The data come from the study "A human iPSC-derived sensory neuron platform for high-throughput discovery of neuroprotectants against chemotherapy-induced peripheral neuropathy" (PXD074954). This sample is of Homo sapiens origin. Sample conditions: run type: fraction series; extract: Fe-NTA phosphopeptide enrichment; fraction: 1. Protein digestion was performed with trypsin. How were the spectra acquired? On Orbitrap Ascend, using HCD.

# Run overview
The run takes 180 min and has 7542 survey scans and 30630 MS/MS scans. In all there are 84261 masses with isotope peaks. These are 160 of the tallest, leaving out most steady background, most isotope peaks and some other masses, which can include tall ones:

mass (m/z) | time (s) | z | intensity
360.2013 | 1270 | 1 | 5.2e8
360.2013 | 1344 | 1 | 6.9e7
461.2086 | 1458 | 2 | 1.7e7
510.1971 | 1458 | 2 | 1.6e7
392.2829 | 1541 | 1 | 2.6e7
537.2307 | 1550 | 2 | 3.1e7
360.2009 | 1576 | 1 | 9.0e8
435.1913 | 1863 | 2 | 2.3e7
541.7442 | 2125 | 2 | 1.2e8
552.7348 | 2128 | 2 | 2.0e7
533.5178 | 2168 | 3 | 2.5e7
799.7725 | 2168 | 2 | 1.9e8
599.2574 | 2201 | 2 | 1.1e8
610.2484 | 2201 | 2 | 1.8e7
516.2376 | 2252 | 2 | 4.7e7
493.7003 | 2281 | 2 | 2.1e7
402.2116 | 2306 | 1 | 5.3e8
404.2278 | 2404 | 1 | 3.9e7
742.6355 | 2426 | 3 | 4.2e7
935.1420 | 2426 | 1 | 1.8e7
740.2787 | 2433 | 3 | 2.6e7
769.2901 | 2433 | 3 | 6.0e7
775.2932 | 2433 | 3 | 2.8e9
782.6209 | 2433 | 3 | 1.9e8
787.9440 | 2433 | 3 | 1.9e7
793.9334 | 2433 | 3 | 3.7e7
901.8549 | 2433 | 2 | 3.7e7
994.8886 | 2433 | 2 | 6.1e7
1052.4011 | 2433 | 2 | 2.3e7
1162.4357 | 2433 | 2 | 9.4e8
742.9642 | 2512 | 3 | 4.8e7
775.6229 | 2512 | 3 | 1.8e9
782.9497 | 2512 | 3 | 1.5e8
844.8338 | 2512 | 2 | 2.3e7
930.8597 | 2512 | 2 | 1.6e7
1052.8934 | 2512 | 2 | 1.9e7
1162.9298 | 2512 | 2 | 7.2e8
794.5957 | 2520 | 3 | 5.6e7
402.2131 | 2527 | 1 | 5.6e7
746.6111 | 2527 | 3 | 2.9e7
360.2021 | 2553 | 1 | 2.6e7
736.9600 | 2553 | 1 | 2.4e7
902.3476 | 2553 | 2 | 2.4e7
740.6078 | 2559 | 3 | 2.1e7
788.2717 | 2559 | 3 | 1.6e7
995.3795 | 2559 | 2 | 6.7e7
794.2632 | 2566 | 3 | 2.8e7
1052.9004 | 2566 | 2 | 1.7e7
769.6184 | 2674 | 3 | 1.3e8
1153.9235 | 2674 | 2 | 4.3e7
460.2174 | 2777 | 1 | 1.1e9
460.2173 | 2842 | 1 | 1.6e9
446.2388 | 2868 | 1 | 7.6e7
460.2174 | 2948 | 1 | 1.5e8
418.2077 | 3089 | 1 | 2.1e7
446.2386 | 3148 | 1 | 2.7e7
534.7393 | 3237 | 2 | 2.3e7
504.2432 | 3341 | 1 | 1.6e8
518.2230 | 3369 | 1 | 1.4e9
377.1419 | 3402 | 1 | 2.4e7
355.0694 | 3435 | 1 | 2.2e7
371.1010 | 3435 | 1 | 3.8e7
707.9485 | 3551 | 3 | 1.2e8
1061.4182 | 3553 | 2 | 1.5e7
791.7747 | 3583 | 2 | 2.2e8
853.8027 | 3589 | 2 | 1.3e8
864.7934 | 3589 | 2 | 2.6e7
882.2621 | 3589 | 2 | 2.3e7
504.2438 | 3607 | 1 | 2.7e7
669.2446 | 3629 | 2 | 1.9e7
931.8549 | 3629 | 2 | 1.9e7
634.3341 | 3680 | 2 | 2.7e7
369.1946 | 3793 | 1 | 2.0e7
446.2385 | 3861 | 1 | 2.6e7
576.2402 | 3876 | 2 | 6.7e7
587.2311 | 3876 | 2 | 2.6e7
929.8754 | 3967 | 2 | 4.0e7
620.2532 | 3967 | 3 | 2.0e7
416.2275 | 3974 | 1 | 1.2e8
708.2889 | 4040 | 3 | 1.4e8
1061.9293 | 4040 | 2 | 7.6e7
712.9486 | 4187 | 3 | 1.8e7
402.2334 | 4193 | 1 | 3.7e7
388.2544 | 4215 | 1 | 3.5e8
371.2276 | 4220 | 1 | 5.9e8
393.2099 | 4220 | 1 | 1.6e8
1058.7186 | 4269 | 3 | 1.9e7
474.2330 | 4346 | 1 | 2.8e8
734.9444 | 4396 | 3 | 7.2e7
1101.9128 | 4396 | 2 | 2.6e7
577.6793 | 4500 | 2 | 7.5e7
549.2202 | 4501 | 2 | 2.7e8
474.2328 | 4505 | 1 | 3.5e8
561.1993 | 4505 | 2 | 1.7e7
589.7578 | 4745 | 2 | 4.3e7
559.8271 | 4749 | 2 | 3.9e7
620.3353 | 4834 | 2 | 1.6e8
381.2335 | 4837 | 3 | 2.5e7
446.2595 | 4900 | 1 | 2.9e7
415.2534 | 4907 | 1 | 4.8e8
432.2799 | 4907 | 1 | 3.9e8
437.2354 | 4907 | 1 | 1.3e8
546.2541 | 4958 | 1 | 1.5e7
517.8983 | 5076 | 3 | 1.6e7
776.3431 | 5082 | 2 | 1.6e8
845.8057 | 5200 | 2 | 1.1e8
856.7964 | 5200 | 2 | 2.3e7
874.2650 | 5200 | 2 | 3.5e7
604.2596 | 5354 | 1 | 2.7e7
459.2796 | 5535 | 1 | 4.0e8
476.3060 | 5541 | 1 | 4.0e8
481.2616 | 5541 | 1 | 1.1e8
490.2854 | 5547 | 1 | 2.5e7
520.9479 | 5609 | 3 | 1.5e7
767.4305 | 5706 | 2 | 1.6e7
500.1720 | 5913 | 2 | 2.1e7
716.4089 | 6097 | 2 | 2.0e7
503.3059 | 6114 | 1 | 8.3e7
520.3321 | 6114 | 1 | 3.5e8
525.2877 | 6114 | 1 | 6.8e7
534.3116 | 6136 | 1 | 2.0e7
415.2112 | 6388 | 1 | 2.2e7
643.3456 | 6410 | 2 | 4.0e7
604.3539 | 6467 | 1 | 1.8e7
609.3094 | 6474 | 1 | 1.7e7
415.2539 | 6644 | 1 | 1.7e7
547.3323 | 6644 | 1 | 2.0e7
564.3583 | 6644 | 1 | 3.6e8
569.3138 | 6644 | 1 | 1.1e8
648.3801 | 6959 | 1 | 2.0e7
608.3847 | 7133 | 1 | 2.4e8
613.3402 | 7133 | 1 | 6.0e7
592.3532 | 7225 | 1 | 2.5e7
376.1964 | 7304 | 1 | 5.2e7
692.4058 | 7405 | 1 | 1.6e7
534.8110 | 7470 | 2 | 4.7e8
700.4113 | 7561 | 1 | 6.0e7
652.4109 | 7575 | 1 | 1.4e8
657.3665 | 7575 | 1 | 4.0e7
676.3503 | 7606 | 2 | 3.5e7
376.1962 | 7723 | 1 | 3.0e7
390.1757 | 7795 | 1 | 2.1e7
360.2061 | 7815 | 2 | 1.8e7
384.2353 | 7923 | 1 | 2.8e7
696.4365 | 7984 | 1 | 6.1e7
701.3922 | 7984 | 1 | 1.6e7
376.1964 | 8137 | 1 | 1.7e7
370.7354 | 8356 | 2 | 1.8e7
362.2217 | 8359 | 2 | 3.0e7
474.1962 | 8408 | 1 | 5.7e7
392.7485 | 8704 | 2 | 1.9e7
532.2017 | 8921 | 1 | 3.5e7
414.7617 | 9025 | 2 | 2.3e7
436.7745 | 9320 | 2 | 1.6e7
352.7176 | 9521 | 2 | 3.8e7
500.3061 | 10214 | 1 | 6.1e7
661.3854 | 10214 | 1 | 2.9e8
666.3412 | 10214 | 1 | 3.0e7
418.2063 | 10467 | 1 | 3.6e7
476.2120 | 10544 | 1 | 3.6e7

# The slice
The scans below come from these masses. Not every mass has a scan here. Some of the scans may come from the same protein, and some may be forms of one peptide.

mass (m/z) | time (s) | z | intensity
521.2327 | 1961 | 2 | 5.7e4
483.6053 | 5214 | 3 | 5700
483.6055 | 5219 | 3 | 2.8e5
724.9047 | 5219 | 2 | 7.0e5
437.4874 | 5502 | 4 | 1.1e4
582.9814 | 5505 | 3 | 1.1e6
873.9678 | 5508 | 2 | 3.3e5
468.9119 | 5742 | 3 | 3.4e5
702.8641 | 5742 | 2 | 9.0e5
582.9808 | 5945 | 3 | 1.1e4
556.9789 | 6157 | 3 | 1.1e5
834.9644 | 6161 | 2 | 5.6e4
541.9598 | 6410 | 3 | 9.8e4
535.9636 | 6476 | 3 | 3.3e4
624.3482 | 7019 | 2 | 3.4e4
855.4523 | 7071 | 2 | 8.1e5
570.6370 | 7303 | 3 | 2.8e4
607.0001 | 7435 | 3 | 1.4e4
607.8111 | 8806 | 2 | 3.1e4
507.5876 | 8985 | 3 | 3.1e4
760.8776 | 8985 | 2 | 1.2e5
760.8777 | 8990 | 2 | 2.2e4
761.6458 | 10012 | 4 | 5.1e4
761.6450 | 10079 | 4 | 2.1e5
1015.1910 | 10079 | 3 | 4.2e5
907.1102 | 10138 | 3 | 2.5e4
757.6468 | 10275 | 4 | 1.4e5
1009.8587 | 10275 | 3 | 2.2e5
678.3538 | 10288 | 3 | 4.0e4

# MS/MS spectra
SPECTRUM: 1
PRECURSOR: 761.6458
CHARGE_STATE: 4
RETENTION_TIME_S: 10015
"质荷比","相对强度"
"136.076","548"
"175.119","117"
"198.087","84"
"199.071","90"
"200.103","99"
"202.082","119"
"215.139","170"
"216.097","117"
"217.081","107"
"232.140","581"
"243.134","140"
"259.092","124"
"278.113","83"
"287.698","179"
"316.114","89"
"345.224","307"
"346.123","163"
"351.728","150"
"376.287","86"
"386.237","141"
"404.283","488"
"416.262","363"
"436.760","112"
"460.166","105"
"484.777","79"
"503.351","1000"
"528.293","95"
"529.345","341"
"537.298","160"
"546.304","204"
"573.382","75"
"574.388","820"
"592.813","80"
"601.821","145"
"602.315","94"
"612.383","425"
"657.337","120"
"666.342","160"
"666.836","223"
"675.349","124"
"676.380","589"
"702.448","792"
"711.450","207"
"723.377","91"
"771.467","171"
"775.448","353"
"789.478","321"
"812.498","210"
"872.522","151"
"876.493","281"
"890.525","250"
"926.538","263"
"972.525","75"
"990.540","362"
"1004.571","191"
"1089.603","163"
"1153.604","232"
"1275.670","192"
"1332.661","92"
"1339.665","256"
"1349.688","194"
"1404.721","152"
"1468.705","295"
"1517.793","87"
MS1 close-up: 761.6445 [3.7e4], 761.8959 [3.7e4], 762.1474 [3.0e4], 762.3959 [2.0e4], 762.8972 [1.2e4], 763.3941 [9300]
First choice: [TMTpro]-VVAQSTNSEEIIEGEYNTVM[Oxidation]LAIGR 0.99
Identified fragments: 136.076 [immonium Y], 175.119 [y1], 198.087 [int(QS-18)], 199.071 [int(SE-18)], 200.103 [int(AQ)], 202.082 [int(NS)], 215.139 [int(EI-28)], 216.097 [int(QS)], 217.081 [int(SE)], 232.140 [y2], 243.134 [int(EI)], 259.092 [int(EE)], 278.113 [int(YN)], 316.114 [int(EGE)], 345.224 [y3], 346.123 [int(SEE)], 376.287 [a1], 404.283 [b1], 416.262 [y4], 460.166 [int(NSEE)], 503.351 [b2], 529.345 [y5], 574.388 [b3], 612.383 [y6-64], 676.380 [y6], 702.448 [b4], 711.450 [y7-64], 771.467 [b5-18], 775.448 [y7], 789.478 [b5], 812.498 [y8-64], 872.522 [b6-18], 876.493 [y8], 890.525 [b6], 926.538 [y9-64], 972.525 [y9-18], 990.540 [y9], 1004.571 [b7], 1089.603 [y10-64], 1153.604 [y10], 1275.670 [y12-64], 1332.661 [b10-17], 1339.665 [y12], 1349.688 [b10], 1468.705 [y13], 1517.793 [y14-64]

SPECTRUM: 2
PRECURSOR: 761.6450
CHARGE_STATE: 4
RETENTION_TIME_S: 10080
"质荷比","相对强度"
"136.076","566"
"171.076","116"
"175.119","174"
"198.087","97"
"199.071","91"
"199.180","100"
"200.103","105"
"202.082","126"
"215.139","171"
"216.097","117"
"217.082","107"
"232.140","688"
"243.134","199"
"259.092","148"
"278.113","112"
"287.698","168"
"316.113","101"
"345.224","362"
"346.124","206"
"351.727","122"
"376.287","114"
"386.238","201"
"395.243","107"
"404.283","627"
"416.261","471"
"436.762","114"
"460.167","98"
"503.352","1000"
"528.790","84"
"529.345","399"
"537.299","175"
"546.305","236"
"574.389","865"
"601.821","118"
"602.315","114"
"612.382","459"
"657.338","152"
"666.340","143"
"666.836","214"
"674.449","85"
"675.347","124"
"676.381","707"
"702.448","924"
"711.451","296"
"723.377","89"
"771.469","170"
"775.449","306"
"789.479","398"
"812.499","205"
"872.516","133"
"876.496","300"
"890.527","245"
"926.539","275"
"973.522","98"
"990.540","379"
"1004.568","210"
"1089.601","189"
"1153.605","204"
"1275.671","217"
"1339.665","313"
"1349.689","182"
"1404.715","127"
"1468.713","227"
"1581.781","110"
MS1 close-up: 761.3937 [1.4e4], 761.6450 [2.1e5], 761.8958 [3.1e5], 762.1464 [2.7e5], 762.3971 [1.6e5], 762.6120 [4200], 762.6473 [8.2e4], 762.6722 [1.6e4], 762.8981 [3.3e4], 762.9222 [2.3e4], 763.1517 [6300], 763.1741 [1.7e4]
The same precursor as scan 1. Recurring here: that scan's y5, y6, y7, y8, y9, y10, y12 and y13.
First choice: [TMTpro]-VVAQSTNSEEIIEGEYNTVM[Oxidation]LAIGR 0.99
Identified fragments: 136.076 [immonium Y], 175.119 [y1], 198.087 [int(QS-18)], 199.071 [int(SE-18)], 200.103 [int(AQ)], 202.082 [int(NS)], 215.139 [int(EI-28)], 216.097 [int(QS)], 217.082 [int(SE)], 232.140 [y2], 243.134 [int(EI)], 259.092 [int(EE)], 278.113 [int(YN)], 316.113 [int(EGE)], 345.224 [y3], 346.124 [int(SEE)], 376.287 [a1], 404.283 [b1], 416.261 [y4], 460.167 [int(NSEE)], 503.352 [b2], 529.345 [y5], 574.389 [b3], 612.382 [y6-64], 674.449 [a4], 676.381 [y6], 702.448 [b4], 711.451 [y7-64], 771.469 [b5-18], 775.449 [y7], 789.479 [b5], 812.499 [y8-64], 872.516 [b6-18], 876.496 [y8], 890.527 [b6], 926.539 [y9-64], 973.522 [y9-17], 990.540 [y9], 1004.568 [b7], 1089.601 [y10-64], 1153.605 [y10], 1275.671 [y12-64], 1339.665 [y12], 1349.689 [b10], 1404.715 [y13-64], 1468.713 [y13], 1581.781 [y14]

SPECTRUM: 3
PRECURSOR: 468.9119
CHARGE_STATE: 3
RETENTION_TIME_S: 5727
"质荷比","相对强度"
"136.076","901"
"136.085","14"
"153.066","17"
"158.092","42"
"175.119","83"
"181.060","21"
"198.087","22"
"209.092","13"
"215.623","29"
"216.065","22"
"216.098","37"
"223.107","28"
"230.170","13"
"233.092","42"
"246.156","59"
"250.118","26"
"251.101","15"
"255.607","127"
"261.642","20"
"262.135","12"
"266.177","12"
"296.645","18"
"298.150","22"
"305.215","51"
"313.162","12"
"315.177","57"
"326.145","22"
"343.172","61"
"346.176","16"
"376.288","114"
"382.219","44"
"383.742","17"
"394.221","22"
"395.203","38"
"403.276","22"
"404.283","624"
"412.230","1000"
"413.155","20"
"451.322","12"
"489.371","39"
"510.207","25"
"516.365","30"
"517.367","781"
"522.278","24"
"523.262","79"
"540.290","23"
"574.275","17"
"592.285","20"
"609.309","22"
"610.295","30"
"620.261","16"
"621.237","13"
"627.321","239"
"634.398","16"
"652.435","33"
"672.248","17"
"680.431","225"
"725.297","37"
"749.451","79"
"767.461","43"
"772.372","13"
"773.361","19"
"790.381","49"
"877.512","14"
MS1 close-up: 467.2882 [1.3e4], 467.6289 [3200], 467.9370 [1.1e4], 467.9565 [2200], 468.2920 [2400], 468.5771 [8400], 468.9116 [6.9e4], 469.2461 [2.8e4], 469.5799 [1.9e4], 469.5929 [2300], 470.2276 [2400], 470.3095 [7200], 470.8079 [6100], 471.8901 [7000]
First choice: [TMTpro]-VIYSQPS[Phospho]AR 0.99
Identified fragments: 136.076 [immonium Y], 158.092 [y1-17], 175.119 [y1], 198.087 [int(SQ-18)], 216.098 [int(SQ)], 223.107 [int(YS-28)], 233.092 [int(YS-18)], 246.156 [y2], 251.101 [int(YS)], 255.607 [y4^2+], 305.215 [tag ion], 315.177 [y3-98], 376.288 [a1], 404.283 [b1], 412.230 [y4-98], 413.155 [y3], 489.371 [a2], 510.207 [y4], 517.367 [b2], 540.290 [y5-98], 620.261 [y5-18], 621.237 [y5-17], 627.321 [y6-98], 652.435 [a3], 680.431 [b3], 725.297 [y6], 749.451 [b4-18], 767.461 [b4], 790.381 [y7-98], 877.512 [b5-18]

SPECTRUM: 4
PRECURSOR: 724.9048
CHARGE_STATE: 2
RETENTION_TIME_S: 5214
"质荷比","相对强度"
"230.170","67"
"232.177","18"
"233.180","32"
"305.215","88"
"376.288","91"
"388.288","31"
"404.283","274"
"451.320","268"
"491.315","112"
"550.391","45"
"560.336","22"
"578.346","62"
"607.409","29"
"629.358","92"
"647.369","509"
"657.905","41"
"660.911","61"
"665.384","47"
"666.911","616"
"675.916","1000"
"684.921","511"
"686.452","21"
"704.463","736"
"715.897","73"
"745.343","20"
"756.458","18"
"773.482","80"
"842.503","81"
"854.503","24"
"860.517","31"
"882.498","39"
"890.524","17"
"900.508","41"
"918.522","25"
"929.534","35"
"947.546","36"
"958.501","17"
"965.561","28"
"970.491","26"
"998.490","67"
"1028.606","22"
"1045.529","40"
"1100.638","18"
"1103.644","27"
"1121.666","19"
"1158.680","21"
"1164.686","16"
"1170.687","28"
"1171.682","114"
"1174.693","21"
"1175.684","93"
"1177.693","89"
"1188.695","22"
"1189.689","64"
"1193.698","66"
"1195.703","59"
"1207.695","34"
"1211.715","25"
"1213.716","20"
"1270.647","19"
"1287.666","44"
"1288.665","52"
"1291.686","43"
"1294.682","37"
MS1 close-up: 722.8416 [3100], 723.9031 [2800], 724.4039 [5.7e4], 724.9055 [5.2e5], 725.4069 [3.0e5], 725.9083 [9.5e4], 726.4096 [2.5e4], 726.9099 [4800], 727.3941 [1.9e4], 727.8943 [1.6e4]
First choice: [TMTpro]-VSSS[Phospho]PGVK[TMTpro] 0.99
Identified fragments: 305.215 [tag ion], 376.288 [a1], 404.283 [b1], 451.320 [y1], 491.315 [b2], 550.391 [y2], 560.336 [b3-18], 578.346 [b3], 607.409 [y3], 647.369 [b4-98], 675.916 [prec-98^2+], 686.452 [y4-18], 704.463 [y4], 715.897 [prec-18^2+], 745.343 [b4], 773.482 [y5-98], 860.517 [y6-98], 900.508 [b7-98], 947.546 [y7-98], 958.501 [y6], 970.491 [a7], 998.490 [b7], 1045.529 [y7]

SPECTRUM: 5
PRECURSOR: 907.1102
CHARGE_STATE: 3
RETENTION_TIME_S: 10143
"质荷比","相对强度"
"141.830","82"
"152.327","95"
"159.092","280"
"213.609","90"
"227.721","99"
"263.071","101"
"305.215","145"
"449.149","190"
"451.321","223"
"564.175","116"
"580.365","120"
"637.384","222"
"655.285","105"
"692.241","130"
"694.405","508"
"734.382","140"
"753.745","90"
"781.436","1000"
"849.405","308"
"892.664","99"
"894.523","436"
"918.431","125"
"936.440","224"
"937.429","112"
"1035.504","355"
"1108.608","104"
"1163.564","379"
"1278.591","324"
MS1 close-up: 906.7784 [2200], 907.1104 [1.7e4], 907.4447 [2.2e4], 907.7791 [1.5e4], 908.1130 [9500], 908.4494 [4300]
First choice: [TMTpro]-EGGWDSVQDWM[Oxidation]DVLSGGEK[TMTpro] 0.98
Identified fragments: 159.092 [immonium W], 263.071 [int(M[Oxidation]D)], 305.215 [tag ion], 449.149 [int(DWM[Oxidation])], 451.321 [y1], 564.175 [int(DWM[Oxidation]D)], 580.365 [y2], 637.384 [y3], 694.405 [y4], 734.382 [b4], 781.436 [y5], 849.405 [b5], 894.523 [y6], 918.431 [b6-18], 936.440 [b6], 1035.504 [b7], 1108.608 [y8], 1163.564 [b8], 1278.591 [b9]

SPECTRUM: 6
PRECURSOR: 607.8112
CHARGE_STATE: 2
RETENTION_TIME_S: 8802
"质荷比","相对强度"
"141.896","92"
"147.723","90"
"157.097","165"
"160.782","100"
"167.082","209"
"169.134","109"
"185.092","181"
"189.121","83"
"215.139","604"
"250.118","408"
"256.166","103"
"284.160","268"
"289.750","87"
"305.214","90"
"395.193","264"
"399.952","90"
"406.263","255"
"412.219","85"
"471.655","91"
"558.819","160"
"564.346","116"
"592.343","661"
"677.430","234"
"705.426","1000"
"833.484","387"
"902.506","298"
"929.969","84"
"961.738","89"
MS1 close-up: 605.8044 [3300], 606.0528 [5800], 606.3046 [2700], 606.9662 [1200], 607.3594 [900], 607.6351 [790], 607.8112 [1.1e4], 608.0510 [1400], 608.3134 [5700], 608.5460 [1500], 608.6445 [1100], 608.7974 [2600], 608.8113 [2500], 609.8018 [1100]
First choice: [TMTpro]-TWLQS[Phospho]PV 0.98
Identified fragments: 215.139 [y2], 284.160 [y3-98], 305.214 [tag ion], 406.263 [b1], 412.219 [y4-98], 558.819 [prec-98^2+], 564.346 [a2], 592.343 [b2], 677.430 [a3], 705.426 [b3], 833.484 [b4], 902.506 [b5-98]

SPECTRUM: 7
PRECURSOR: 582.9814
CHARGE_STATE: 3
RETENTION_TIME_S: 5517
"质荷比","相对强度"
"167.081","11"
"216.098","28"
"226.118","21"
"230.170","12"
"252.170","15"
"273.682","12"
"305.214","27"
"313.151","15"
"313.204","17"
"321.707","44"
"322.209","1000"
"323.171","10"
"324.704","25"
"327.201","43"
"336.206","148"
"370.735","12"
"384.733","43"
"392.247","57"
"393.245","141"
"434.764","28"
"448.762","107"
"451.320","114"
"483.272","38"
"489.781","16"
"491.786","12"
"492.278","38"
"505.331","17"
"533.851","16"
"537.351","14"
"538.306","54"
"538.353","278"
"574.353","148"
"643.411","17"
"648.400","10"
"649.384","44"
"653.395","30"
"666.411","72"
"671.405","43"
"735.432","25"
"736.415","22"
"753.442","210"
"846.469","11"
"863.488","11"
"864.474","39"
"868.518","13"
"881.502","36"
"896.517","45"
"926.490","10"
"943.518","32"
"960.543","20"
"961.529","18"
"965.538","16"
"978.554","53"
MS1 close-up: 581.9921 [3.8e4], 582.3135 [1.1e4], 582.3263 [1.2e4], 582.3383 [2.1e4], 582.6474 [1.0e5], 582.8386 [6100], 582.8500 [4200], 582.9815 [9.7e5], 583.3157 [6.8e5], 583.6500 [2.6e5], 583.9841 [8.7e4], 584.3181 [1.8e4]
First choice: [TMTpro]-SLS[Phospho]PPQSQSK[TMTpro] 0.99
Identified fragments: 216.098 [int(QS)], 226.118 [int(PQ)], 305.214 [tag ion], 313.151 [int(PQS)], 323.171 [int(PPQ)], 324.704 [y3-18^2+], 392.247 [b1], 451.320 [y1], 489.781 [y6^2+], 505.331 [b2], 538.306 [y7^2+], 538.353 [y2], 574.353 [b3-98], 648.400 [y3-18], 649.384 [y3-17], 666.411 [y3], 671.405 [b4-98], 735.432 [y4-18], 736.415 [y4-17], 753.442 [y4], 863.488 [y5-18], 864.474 [y5-17], 881.502 [y5], 896.517 [b6-98], 960.543 [y6-18], 961.529 [y6-17], 978.554 [y6]

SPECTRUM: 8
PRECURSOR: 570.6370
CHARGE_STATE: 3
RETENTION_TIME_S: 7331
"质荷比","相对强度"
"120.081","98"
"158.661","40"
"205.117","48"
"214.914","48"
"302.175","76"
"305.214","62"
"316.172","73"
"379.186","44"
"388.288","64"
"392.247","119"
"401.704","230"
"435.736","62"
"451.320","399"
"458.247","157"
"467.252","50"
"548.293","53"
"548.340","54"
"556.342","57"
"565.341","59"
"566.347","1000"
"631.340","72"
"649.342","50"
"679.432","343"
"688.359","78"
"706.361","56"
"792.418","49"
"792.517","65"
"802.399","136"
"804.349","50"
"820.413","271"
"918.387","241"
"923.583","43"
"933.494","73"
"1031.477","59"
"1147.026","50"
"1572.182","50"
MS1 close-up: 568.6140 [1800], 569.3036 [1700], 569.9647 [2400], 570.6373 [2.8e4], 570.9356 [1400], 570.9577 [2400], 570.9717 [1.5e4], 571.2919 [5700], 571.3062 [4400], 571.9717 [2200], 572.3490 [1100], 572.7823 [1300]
First choice: [TMTpro]-SS[Phospho]STGNLLDK[TMTpro] 0.50; else [TMTpro]-SSS[Phospho]TGNLLDK[TMTpro] 0.45; else [TMTpro]-SSST[Phospho]GNLLDK[TMTpro] 0.05
The fragments leave the site open.
Identified fragments (first sequence): 305.214 [tag ion], 392.247 [b1], 451.320 [y1], 548.293 [b3-98], 548.340 [y2-18], 566.347 [y2], 649.342 [b4-98], 679.432 [y3], 792.517 [y4], 804.349 [b5], 820.413 [b6-98], 918.387 [b6], 933.494 [b7-98], 1031.477 [b7]

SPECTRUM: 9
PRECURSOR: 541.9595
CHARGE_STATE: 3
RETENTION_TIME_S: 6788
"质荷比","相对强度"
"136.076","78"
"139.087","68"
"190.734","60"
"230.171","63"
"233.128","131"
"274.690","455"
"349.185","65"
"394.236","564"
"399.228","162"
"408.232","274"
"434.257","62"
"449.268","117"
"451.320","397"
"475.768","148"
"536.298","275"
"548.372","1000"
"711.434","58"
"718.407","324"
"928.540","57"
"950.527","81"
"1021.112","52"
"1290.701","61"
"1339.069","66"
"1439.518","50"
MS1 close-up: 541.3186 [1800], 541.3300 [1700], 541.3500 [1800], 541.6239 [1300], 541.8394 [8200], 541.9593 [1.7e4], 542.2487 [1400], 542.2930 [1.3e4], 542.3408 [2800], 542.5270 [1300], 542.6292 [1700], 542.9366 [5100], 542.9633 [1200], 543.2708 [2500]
First choice: [TMTpro]-LAQES[Phospho]YPK[TMTpro] 0.55
Identified fragments: 136.076 [immonium Y], 274.690 [y2^2+], 451.320 [y1], 548.372 [y2], 711.434 [y3]

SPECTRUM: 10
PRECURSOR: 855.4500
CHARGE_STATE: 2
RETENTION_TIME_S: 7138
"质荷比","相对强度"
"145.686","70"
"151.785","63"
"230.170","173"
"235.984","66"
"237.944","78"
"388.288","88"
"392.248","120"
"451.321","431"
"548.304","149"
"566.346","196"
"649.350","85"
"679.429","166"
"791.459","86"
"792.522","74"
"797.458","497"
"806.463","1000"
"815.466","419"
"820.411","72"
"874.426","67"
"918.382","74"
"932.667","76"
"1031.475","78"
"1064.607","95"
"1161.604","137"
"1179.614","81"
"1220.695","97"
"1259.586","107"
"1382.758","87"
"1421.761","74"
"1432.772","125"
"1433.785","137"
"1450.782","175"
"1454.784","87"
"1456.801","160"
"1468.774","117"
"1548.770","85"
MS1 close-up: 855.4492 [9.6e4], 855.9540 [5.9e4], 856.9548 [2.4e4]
First choice: [TMTpro]-SSS[Phospho]TGNLLDK[TMTpro] 0.50; else [TMTpro]-SS[Phospho]STGNLLDK[TMTpro] 0.30; else [TMTpro]-SSST[Phospho]GNLLDK[TMTpro] 0.15
The fragments leave the site open.
Identified fragments (first sequence): 392.248 [b1], 451.321 [y1], 548.304 [b3-98], 566.346 [y2], 649.350 [b4-98], 679.429 [y3], 792.522 [y4], 806.463 [prec-98^2+], 820.411 [b6-98], 918.382 [b6], 1031.475 [b7], 1161.604 [b9-98], 1220.695 [y9-98], 1259.586 [b9]

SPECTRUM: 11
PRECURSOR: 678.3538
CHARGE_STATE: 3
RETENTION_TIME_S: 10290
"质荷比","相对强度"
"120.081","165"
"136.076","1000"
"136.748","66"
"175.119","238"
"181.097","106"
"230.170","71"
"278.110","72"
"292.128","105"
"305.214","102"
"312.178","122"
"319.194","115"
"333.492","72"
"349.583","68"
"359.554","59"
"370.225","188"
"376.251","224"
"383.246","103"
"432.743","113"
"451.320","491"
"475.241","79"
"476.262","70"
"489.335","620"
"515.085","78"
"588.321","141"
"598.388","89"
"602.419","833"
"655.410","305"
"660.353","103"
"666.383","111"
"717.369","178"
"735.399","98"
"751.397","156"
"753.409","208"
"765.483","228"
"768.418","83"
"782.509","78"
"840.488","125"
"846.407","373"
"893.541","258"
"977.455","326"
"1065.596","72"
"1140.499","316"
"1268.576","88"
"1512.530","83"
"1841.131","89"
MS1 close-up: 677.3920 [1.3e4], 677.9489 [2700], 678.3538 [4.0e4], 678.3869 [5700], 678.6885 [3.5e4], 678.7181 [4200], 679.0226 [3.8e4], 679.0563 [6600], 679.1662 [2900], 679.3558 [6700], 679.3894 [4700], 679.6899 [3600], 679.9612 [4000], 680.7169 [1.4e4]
First choice: [TMTpro]-AIIYQYMEEIYHR 0.99
Identified fragments: 136.076 [immonium Y], 175.119 [y1], 292.128 [int(YQ)], 305.214 [tag ion], 312.178 [y2], 376.251 [b1], 475.241 [y3], 489.335 [b2], 588.321 [y4], 602.419 [b3], 717.369 [y5], 765.483 [b4], 846.407 [y6], 893.541 [b5], 977.455 [y7], 1268.576 [y9]

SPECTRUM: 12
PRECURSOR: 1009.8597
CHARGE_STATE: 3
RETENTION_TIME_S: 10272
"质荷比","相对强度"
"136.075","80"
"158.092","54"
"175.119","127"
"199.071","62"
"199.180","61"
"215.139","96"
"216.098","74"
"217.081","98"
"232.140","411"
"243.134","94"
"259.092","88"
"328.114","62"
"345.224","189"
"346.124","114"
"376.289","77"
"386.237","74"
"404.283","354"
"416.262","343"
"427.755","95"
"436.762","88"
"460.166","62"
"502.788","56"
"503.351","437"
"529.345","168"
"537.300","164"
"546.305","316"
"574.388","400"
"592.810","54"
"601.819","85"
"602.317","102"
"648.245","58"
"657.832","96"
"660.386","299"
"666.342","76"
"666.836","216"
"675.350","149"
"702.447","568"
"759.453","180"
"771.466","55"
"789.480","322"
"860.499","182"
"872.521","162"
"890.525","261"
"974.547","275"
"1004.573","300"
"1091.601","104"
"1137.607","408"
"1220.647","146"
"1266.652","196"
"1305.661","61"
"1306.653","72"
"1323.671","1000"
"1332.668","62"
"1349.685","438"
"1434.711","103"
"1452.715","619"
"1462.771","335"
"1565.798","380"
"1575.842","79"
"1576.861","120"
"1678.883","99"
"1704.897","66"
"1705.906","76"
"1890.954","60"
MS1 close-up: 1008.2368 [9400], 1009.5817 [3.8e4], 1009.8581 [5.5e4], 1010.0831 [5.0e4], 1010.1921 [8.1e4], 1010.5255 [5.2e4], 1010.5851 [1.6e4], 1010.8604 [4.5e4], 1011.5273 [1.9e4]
Compared with scan 2, the neutral mass is about 15.99 Da lighter. Recurring here: scan 2's b6, b7, b10, y1, y2, y3, y4 and y5. Moved by the same mass: that scan's y6 to 660.386, y7 to 759.453, y8 to 860.499, y9 to 974.547, y10 to 1137.607.
First choice: [TMTpro]-VVAQSTNSEEIIEGEYNTVMLAIGR 0.99
Identified fragments: 136.075 [immonium Y], 158.092 [y1-17], 175.119 [y1], 199.071 [int(SE-18)], 215.139 [int(EI-28)], 216.098 [int(QS)], 217.081 [int(SE)], 232.140 [y2], 243.134 [int(EI)], 259.092 [int(EE)], 328.114 [int(SEE-18)], 345.224 [y3], 346.124 [int(SEE)], 376.289 [a1], 404.283 [b1], 416.262 [y4], 460.166 [int(NSEE)], 503.351 [b2], 529.345 [y5], 574.388 [b3], 660.386 [y6], 702.447 [b4], 759.453 [y7], 771.466 [b5-18], 789.480 [b5], 860.499 [y8], 872.521 [b6-18], 890.525 [b6], 974.547 [y9], 1004.573 [b7], 1091.601 [b8], 1137.607 [y10], 1220.647 [b9], 1266.652 [y11], 1305.661 [y12-18], 1306.653 [y12-17], 1323.671 [y12], 1332.668 [b10-17], 1349.685 [b10], 1434.711 [y13-18], 1452.715 [y13], 1462.771 [b11], 1565.798 [y14], 1575.842 [b12], 1678.883 [y15], 1704.897 [b13], 1705.906 [b13 isotope], 1890.954 [b15]

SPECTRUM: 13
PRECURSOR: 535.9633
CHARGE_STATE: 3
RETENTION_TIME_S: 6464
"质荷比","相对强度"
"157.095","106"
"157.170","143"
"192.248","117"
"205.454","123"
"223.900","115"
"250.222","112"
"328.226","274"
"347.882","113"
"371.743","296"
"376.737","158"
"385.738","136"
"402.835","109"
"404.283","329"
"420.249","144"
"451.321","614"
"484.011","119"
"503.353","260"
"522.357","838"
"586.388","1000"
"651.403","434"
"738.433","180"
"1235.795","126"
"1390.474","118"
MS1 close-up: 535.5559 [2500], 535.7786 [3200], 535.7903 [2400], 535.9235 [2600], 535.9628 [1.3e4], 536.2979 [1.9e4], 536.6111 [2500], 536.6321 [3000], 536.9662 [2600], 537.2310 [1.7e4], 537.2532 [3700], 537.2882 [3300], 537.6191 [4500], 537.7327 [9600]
First choice: [TMTpro]-VPVTS[Phospho]SEAK[TMTpro] 0.50; else [TMTpro]-VPVT[Phospho]SSEAK[TMTpro] 0.40
The fragments leave the site open.
Identified fragments (first sequence): 404.283 [b1], 451.321 [y1], 522.357 [y2], 651.403 [y3], 738.433 [y4]

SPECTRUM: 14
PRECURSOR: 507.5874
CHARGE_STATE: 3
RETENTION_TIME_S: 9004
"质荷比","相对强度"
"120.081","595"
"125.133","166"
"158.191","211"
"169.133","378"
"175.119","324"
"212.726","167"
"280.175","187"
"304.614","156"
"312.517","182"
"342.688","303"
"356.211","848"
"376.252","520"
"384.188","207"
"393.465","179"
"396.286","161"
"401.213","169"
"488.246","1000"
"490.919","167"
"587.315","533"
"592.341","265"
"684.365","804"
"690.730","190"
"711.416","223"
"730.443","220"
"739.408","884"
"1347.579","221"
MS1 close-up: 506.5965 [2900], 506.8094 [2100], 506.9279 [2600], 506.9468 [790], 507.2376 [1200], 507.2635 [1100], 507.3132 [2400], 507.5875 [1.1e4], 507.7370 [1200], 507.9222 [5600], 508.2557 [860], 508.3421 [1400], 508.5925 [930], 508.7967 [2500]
First choice: [TMTpro]-AFS[Phospho]FPVSPER 0.99
Identified fragments: 120.081 [immonium F], 175.119 [y1], 342.688 [y6^2+], 376.252 [b1], 384.188 [y3-17], 401.213 [y3], 488.246 [y4], 587.315 [y5], 592.341 [b3-98], 684.365 [y6], 739.408 [b4-98]

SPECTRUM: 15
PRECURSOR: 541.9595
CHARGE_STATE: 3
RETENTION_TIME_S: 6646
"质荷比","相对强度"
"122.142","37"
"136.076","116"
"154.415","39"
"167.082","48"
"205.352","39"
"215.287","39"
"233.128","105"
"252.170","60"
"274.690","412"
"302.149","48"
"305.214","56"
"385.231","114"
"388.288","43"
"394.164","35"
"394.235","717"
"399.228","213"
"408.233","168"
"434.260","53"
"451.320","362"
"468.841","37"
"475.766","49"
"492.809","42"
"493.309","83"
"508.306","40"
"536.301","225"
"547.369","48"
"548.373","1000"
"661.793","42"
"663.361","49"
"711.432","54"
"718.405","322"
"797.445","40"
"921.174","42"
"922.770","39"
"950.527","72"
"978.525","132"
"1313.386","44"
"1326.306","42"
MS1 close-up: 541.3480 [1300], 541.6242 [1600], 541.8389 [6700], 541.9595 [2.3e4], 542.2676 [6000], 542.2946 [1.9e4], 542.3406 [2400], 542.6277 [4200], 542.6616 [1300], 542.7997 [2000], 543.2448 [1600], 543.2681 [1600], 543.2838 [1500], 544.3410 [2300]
First choice: [TMTpro]-LAQES[Phospho]YPK[TMTpro] 0.40
Identified fragments: 136.076 [immonium Y], 274.690 [y2^2+], 305.214 [tag ion], 451.320 [y1], 548.373 [y2], 711.432 [y3], 978.525 [b6-98]

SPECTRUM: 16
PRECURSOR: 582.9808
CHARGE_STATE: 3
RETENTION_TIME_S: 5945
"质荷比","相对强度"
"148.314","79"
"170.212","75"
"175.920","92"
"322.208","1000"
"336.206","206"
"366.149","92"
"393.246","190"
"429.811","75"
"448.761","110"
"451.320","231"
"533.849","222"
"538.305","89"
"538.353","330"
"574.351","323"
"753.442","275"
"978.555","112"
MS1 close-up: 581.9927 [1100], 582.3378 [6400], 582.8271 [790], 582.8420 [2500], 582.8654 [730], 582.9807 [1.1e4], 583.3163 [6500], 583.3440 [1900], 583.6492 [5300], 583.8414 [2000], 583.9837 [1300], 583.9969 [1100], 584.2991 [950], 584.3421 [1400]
Same precursor as scan 7, but 7 min later. Shared peaks include scan 7's y1, y2, y4, y6 and y7^2+.
First choice: [TMTpro]-SLS[Phospho]PPQSQSK[TMTpro] 0.80; else [TMTpro]-S[Phospho]LSPPQSQSK[TMTpro] 0.20
The fragments leave the site open.
Identified fragments (first sequence): 451.320 [y1], 538.305 [y7^2+], 538.353 [y2], 574.351 [b3-98], 753.442 [y4], 978.555 [y6]

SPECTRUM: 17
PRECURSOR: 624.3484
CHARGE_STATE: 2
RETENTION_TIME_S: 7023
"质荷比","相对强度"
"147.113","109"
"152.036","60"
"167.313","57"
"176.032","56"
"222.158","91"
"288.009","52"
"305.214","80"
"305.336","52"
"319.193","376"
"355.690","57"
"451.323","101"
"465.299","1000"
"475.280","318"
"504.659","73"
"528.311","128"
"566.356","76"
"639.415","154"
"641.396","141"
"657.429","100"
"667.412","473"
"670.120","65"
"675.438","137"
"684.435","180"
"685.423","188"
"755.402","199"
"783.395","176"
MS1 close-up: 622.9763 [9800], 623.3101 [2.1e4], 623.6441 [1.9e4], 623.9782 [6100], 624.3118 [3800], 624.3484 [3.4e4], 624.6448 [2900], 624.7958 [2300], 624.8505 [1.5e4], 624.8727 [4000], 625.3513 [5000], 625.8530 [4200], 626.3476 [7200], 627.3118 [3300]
First choice: unassigned

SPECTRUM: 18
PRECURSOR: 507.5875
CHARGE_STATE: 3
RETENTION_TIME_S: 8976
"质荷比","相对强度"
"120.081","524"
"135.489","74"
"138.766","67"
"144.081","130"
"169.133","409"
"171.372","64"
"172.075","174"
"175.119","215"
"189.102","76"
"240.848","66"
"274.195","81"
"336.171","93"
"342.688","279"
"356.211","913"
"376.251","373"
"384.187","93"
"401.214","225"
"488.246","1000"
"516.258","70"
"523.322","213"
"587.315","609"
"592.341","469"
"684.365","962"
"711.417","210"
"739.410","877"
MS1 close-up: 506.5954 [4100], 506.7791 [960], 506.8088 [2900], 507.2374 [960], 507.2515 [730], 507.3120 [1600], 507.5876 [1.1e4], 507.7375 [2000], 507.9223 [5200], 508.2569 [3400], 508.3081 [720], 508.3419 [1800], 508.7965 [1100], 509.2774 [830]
Same precursor as scan 14 and at about the same time. Recurring here: that scan's b1, y1, y3, y4, y5, y6 and y6^2+.
First choice: [TMTpro]-AFS[Phospho]FPVSPER 0.99
Identified fragments: 120.081 [immonium F], 175.119 [y1], 342.688 [y6^2+], 376.251 [b1], 384.187 [y3-17], 401.214 [y3], 488.246 [y4], 523.322 [b2], 587.315 [y5], 592.341 [b3-98], 684.365 [y6], 739.410 [b4-98]

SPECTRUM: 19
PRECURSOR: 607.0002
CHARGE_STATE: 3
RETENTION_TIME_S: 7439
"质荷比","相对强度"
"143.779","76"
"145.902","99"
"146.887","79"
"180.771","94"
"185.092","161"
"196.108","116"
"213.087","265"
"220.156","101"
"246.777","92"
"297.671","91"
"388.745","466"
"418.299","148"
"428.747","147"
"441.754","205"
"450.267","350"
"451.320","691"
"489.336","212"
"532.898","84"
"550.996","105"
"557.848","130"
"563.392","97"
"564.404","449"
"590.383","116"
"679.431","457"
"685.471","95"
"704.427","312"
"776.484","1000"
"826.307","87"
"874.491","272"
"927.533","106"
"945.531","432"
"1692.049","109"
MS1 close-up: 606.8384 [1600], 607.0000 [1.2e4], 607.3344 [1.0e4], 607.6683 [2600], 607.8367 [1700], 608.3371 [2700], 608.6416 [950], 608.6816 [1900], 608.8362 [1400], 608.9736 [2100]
First choice: [TMTpro]-LATNTS[Phospho]APDLK[TMTpro] 0.65; else [TMTpro]-LATNT[Phospho]SAPDLK[TMTpro] 0.35
The fragments leave the site open.
Identified fragments (first sequence): 185.092 [int(PD-28)], 213.087 [int(PD)], 388.745 [y4^2+], 418.299 [b1], 451.320 [y1], 489.336 [b2], 564.404 [y2], 590.383 [b3], 679.431 [y3], 704.427 [b4], 776.484 [y4], 874.491 [b6-98], 945.531 [b7-98]

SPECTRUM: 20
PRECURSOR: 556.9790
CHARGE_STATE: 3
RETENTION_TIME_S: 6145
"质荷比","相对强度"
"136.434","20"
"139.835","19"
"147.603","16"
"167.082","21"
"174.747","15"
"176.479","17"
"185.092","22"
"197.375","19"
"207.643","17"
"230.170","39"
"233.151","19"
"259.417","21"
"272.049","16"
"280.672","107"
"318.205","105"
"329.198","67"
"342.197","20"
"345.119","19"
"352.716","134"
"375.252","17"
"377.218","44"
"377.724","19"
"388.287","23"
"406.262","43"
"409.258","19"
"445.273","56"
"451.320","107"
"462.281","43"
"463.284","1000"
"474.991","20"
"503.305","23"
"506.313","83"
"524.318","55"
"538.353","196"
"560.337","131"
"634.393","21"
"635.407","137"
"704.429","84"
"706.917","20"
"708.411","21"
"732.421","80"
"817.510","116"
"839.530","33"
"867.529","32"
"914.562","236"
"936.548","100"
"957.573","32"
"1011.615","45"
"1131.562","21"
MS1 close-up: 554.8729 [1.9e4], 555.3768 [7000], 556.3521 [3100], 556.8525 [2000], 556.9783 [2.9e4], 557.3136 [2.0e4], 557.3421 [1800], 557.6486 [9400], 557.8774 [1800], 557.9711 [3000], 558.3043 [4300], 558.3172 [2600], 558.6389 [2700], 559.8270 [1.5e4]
First choice: [TMTpro]-TGPPPIS[Phospho]PSK[TMTpro] 0.99
Identified fragments: 167.082 [int(PS-18)], 185.092 [int(PS)], 318.205 [y3^2+], 352.716 [y4-98^2+], 406.262 [b1], 409.258 [y5-98^2+], 445.273 [b2-18], 451.320 [y1], 463.284 [b2], 506.313 [y7-98^2+], 524.318 [prec-98^3+], 538.353 [y2], 560.337 [b3], 635.407 [y3], 704.429 [y4-98], 817.510 [y5-98], 839.530 [a6], 867.529 [b6], 914.562 [y6-98], 936.548 [b7-98], 1011.615 [y7-98]

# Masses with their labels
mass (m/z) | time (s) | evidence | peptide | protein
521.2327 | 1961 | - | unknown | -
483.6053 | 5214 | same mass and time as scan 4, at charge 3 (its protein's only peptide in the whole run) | [TMTpro]-VSSS[Phospho]PGVK[TMTpro] | ELF1 (rests on one peptide)
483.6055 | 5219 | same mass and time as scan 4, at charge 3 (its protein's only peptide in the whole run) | [TMTpro]-VSSS[Phospho]PGVK[TMTpro] | ELF1 (rests on one peptide)
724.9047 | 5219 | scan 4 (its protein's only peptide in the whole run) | [TMTpro]-VSSS[Phospho]PGVK[TMTpro] | ELF1 (rests on one peptide)
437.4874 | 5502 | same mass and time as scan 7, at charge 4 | [TMTpro]-SLS[Phospho]PPQSQSK[TMTpro] | BAIAP2
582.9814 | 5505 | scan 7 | [TMTpro]-SLS[Phospho]PPQSQSK[TMTpro] | BAIAP2
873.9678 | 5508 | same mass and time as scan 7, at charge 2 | [TMTpro]-SLS[Phospho]PPQSQSK[TMTpro] | BAIAP2
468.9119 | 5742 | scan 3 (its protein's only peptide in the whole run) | [TMTpro]-VIYSQPS[Phospho]AR | F11R (rests on one peptide)
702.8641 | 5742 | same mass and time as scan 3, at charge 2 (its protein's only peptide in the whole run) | [TMTpro]-VIYSQPS[Phospho]AR | F11R (rests on one peptide)
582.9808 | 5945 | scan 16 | [TMTpro]-SLS[Phospho]PPQSQSK[TMTpro] (site uncertain) | BAIAP2
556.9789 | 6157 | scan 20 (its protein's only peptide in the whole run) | [TMTpro]-TGPPPIS[Phospho]PSK[TMTpro] | VGLL4 (rests on one peptide)
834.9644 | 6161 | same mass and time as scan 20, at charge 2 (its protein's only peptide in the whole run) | [TMTpro]-TGPPPIS[Phospho]PSK[TMTpro] | VGLL4 (rests on one peptide)
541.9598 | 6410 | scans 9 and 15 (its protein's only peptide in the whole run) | [TMTpro]-LAQES[Phospho]YPK[TMTpro] (uncertain) | ANKS1B, if the peptide is right (rests on one peptide)
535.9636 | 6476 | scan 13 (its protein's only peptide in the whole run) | [TMTpro]-VPVTS[Phospho]SEAK[TMTpro] (site uncertain) | POLH (rests on one peptide)
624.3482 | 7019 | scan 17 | unknown | -
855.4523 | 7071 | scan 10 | [TMTpro]-SSS[Phospho]TGNLLDK[TMTpro] (site uncertain) | BAIAP2
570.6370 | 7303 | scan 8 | [TMTpro]-SS[Phospho]STGNLLDK[TMTpro] (site uncertain) | BAIAP2
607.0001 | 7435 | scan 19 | [TMTpro]-LATNTS[Phospho]APDLK[TMTpro] (site uncertain) | MAP4
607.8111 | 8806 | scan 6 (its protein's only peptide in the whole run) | [TMTpro]-TWLQS[Phospho]PV | RTKN (rests on one peptide)
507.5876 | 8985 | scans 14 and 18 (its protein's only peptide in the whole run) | [TMTpro]-AFS[Phospho]FPVSPER | DACT3 (rests on one peptide)
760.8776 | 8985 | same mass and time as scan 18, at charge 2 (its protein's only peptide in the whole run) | [TMTpro]-AFS[Phospho]FPVSPER | DACT3 (rests on one peptide)
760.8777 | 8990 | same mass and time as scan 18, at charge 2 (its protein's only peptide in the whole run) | [TMTpro]-AFS[Phospho]FPVSPER | DACT3 (rests on one peptide)
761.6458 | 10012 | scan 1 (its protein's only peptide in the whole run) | [TMTpro]-VVAQSTNSEEIIEGEYNTVM[Oxidation]LAIGR | TXNRD1 (rests on one peptide)
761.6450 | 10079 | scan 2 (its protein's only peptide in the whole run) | [TMTpro]-VVAQSTNSEEIIEGEYNTVM[Oxidation]LAIGR | TXNRD1 (rests on one peptide)
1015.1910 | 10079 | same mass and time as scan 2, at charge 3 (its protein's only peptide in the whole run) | [TMTpro]-VVAQSTNSEEIIEGEYNTVM[Oxidation]LAIGR | TXNRD1 (rests on one peptide)
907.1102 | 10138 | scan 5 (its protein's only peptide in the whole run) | [TMTpro]-EGGWDSVQDWM[Oxidation]DVLSGGEK[TMTpro] | ABCD3 (rests on one peptide)
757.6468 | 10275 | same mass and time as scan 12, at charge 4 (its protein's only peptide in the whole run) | [TMTpro]-VVAQSTNSEEIIEGEYNTVMLAIGR | TXNRD1 (rests on one peptide)
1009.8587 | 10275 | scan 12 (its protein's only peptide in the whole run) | [TMTpro]-VVAQSTNSEEIIEGEYNTVMLAIGR | TXNRD1 (rests on one peptide)
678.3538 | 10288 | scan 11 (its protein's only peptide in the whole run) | [TMTpro]-AIIYQYMEEIYHR | FDFT1 (rests on one peptide)

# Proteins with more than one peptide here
- Scans 7, 8, 10 and 16: 2 peptides of BAR/IMD domain-containing adapter protein 2 (BAIAP2, Q9UQB8). These scans cover residues 323-332 and 452-461 of its 552 residues.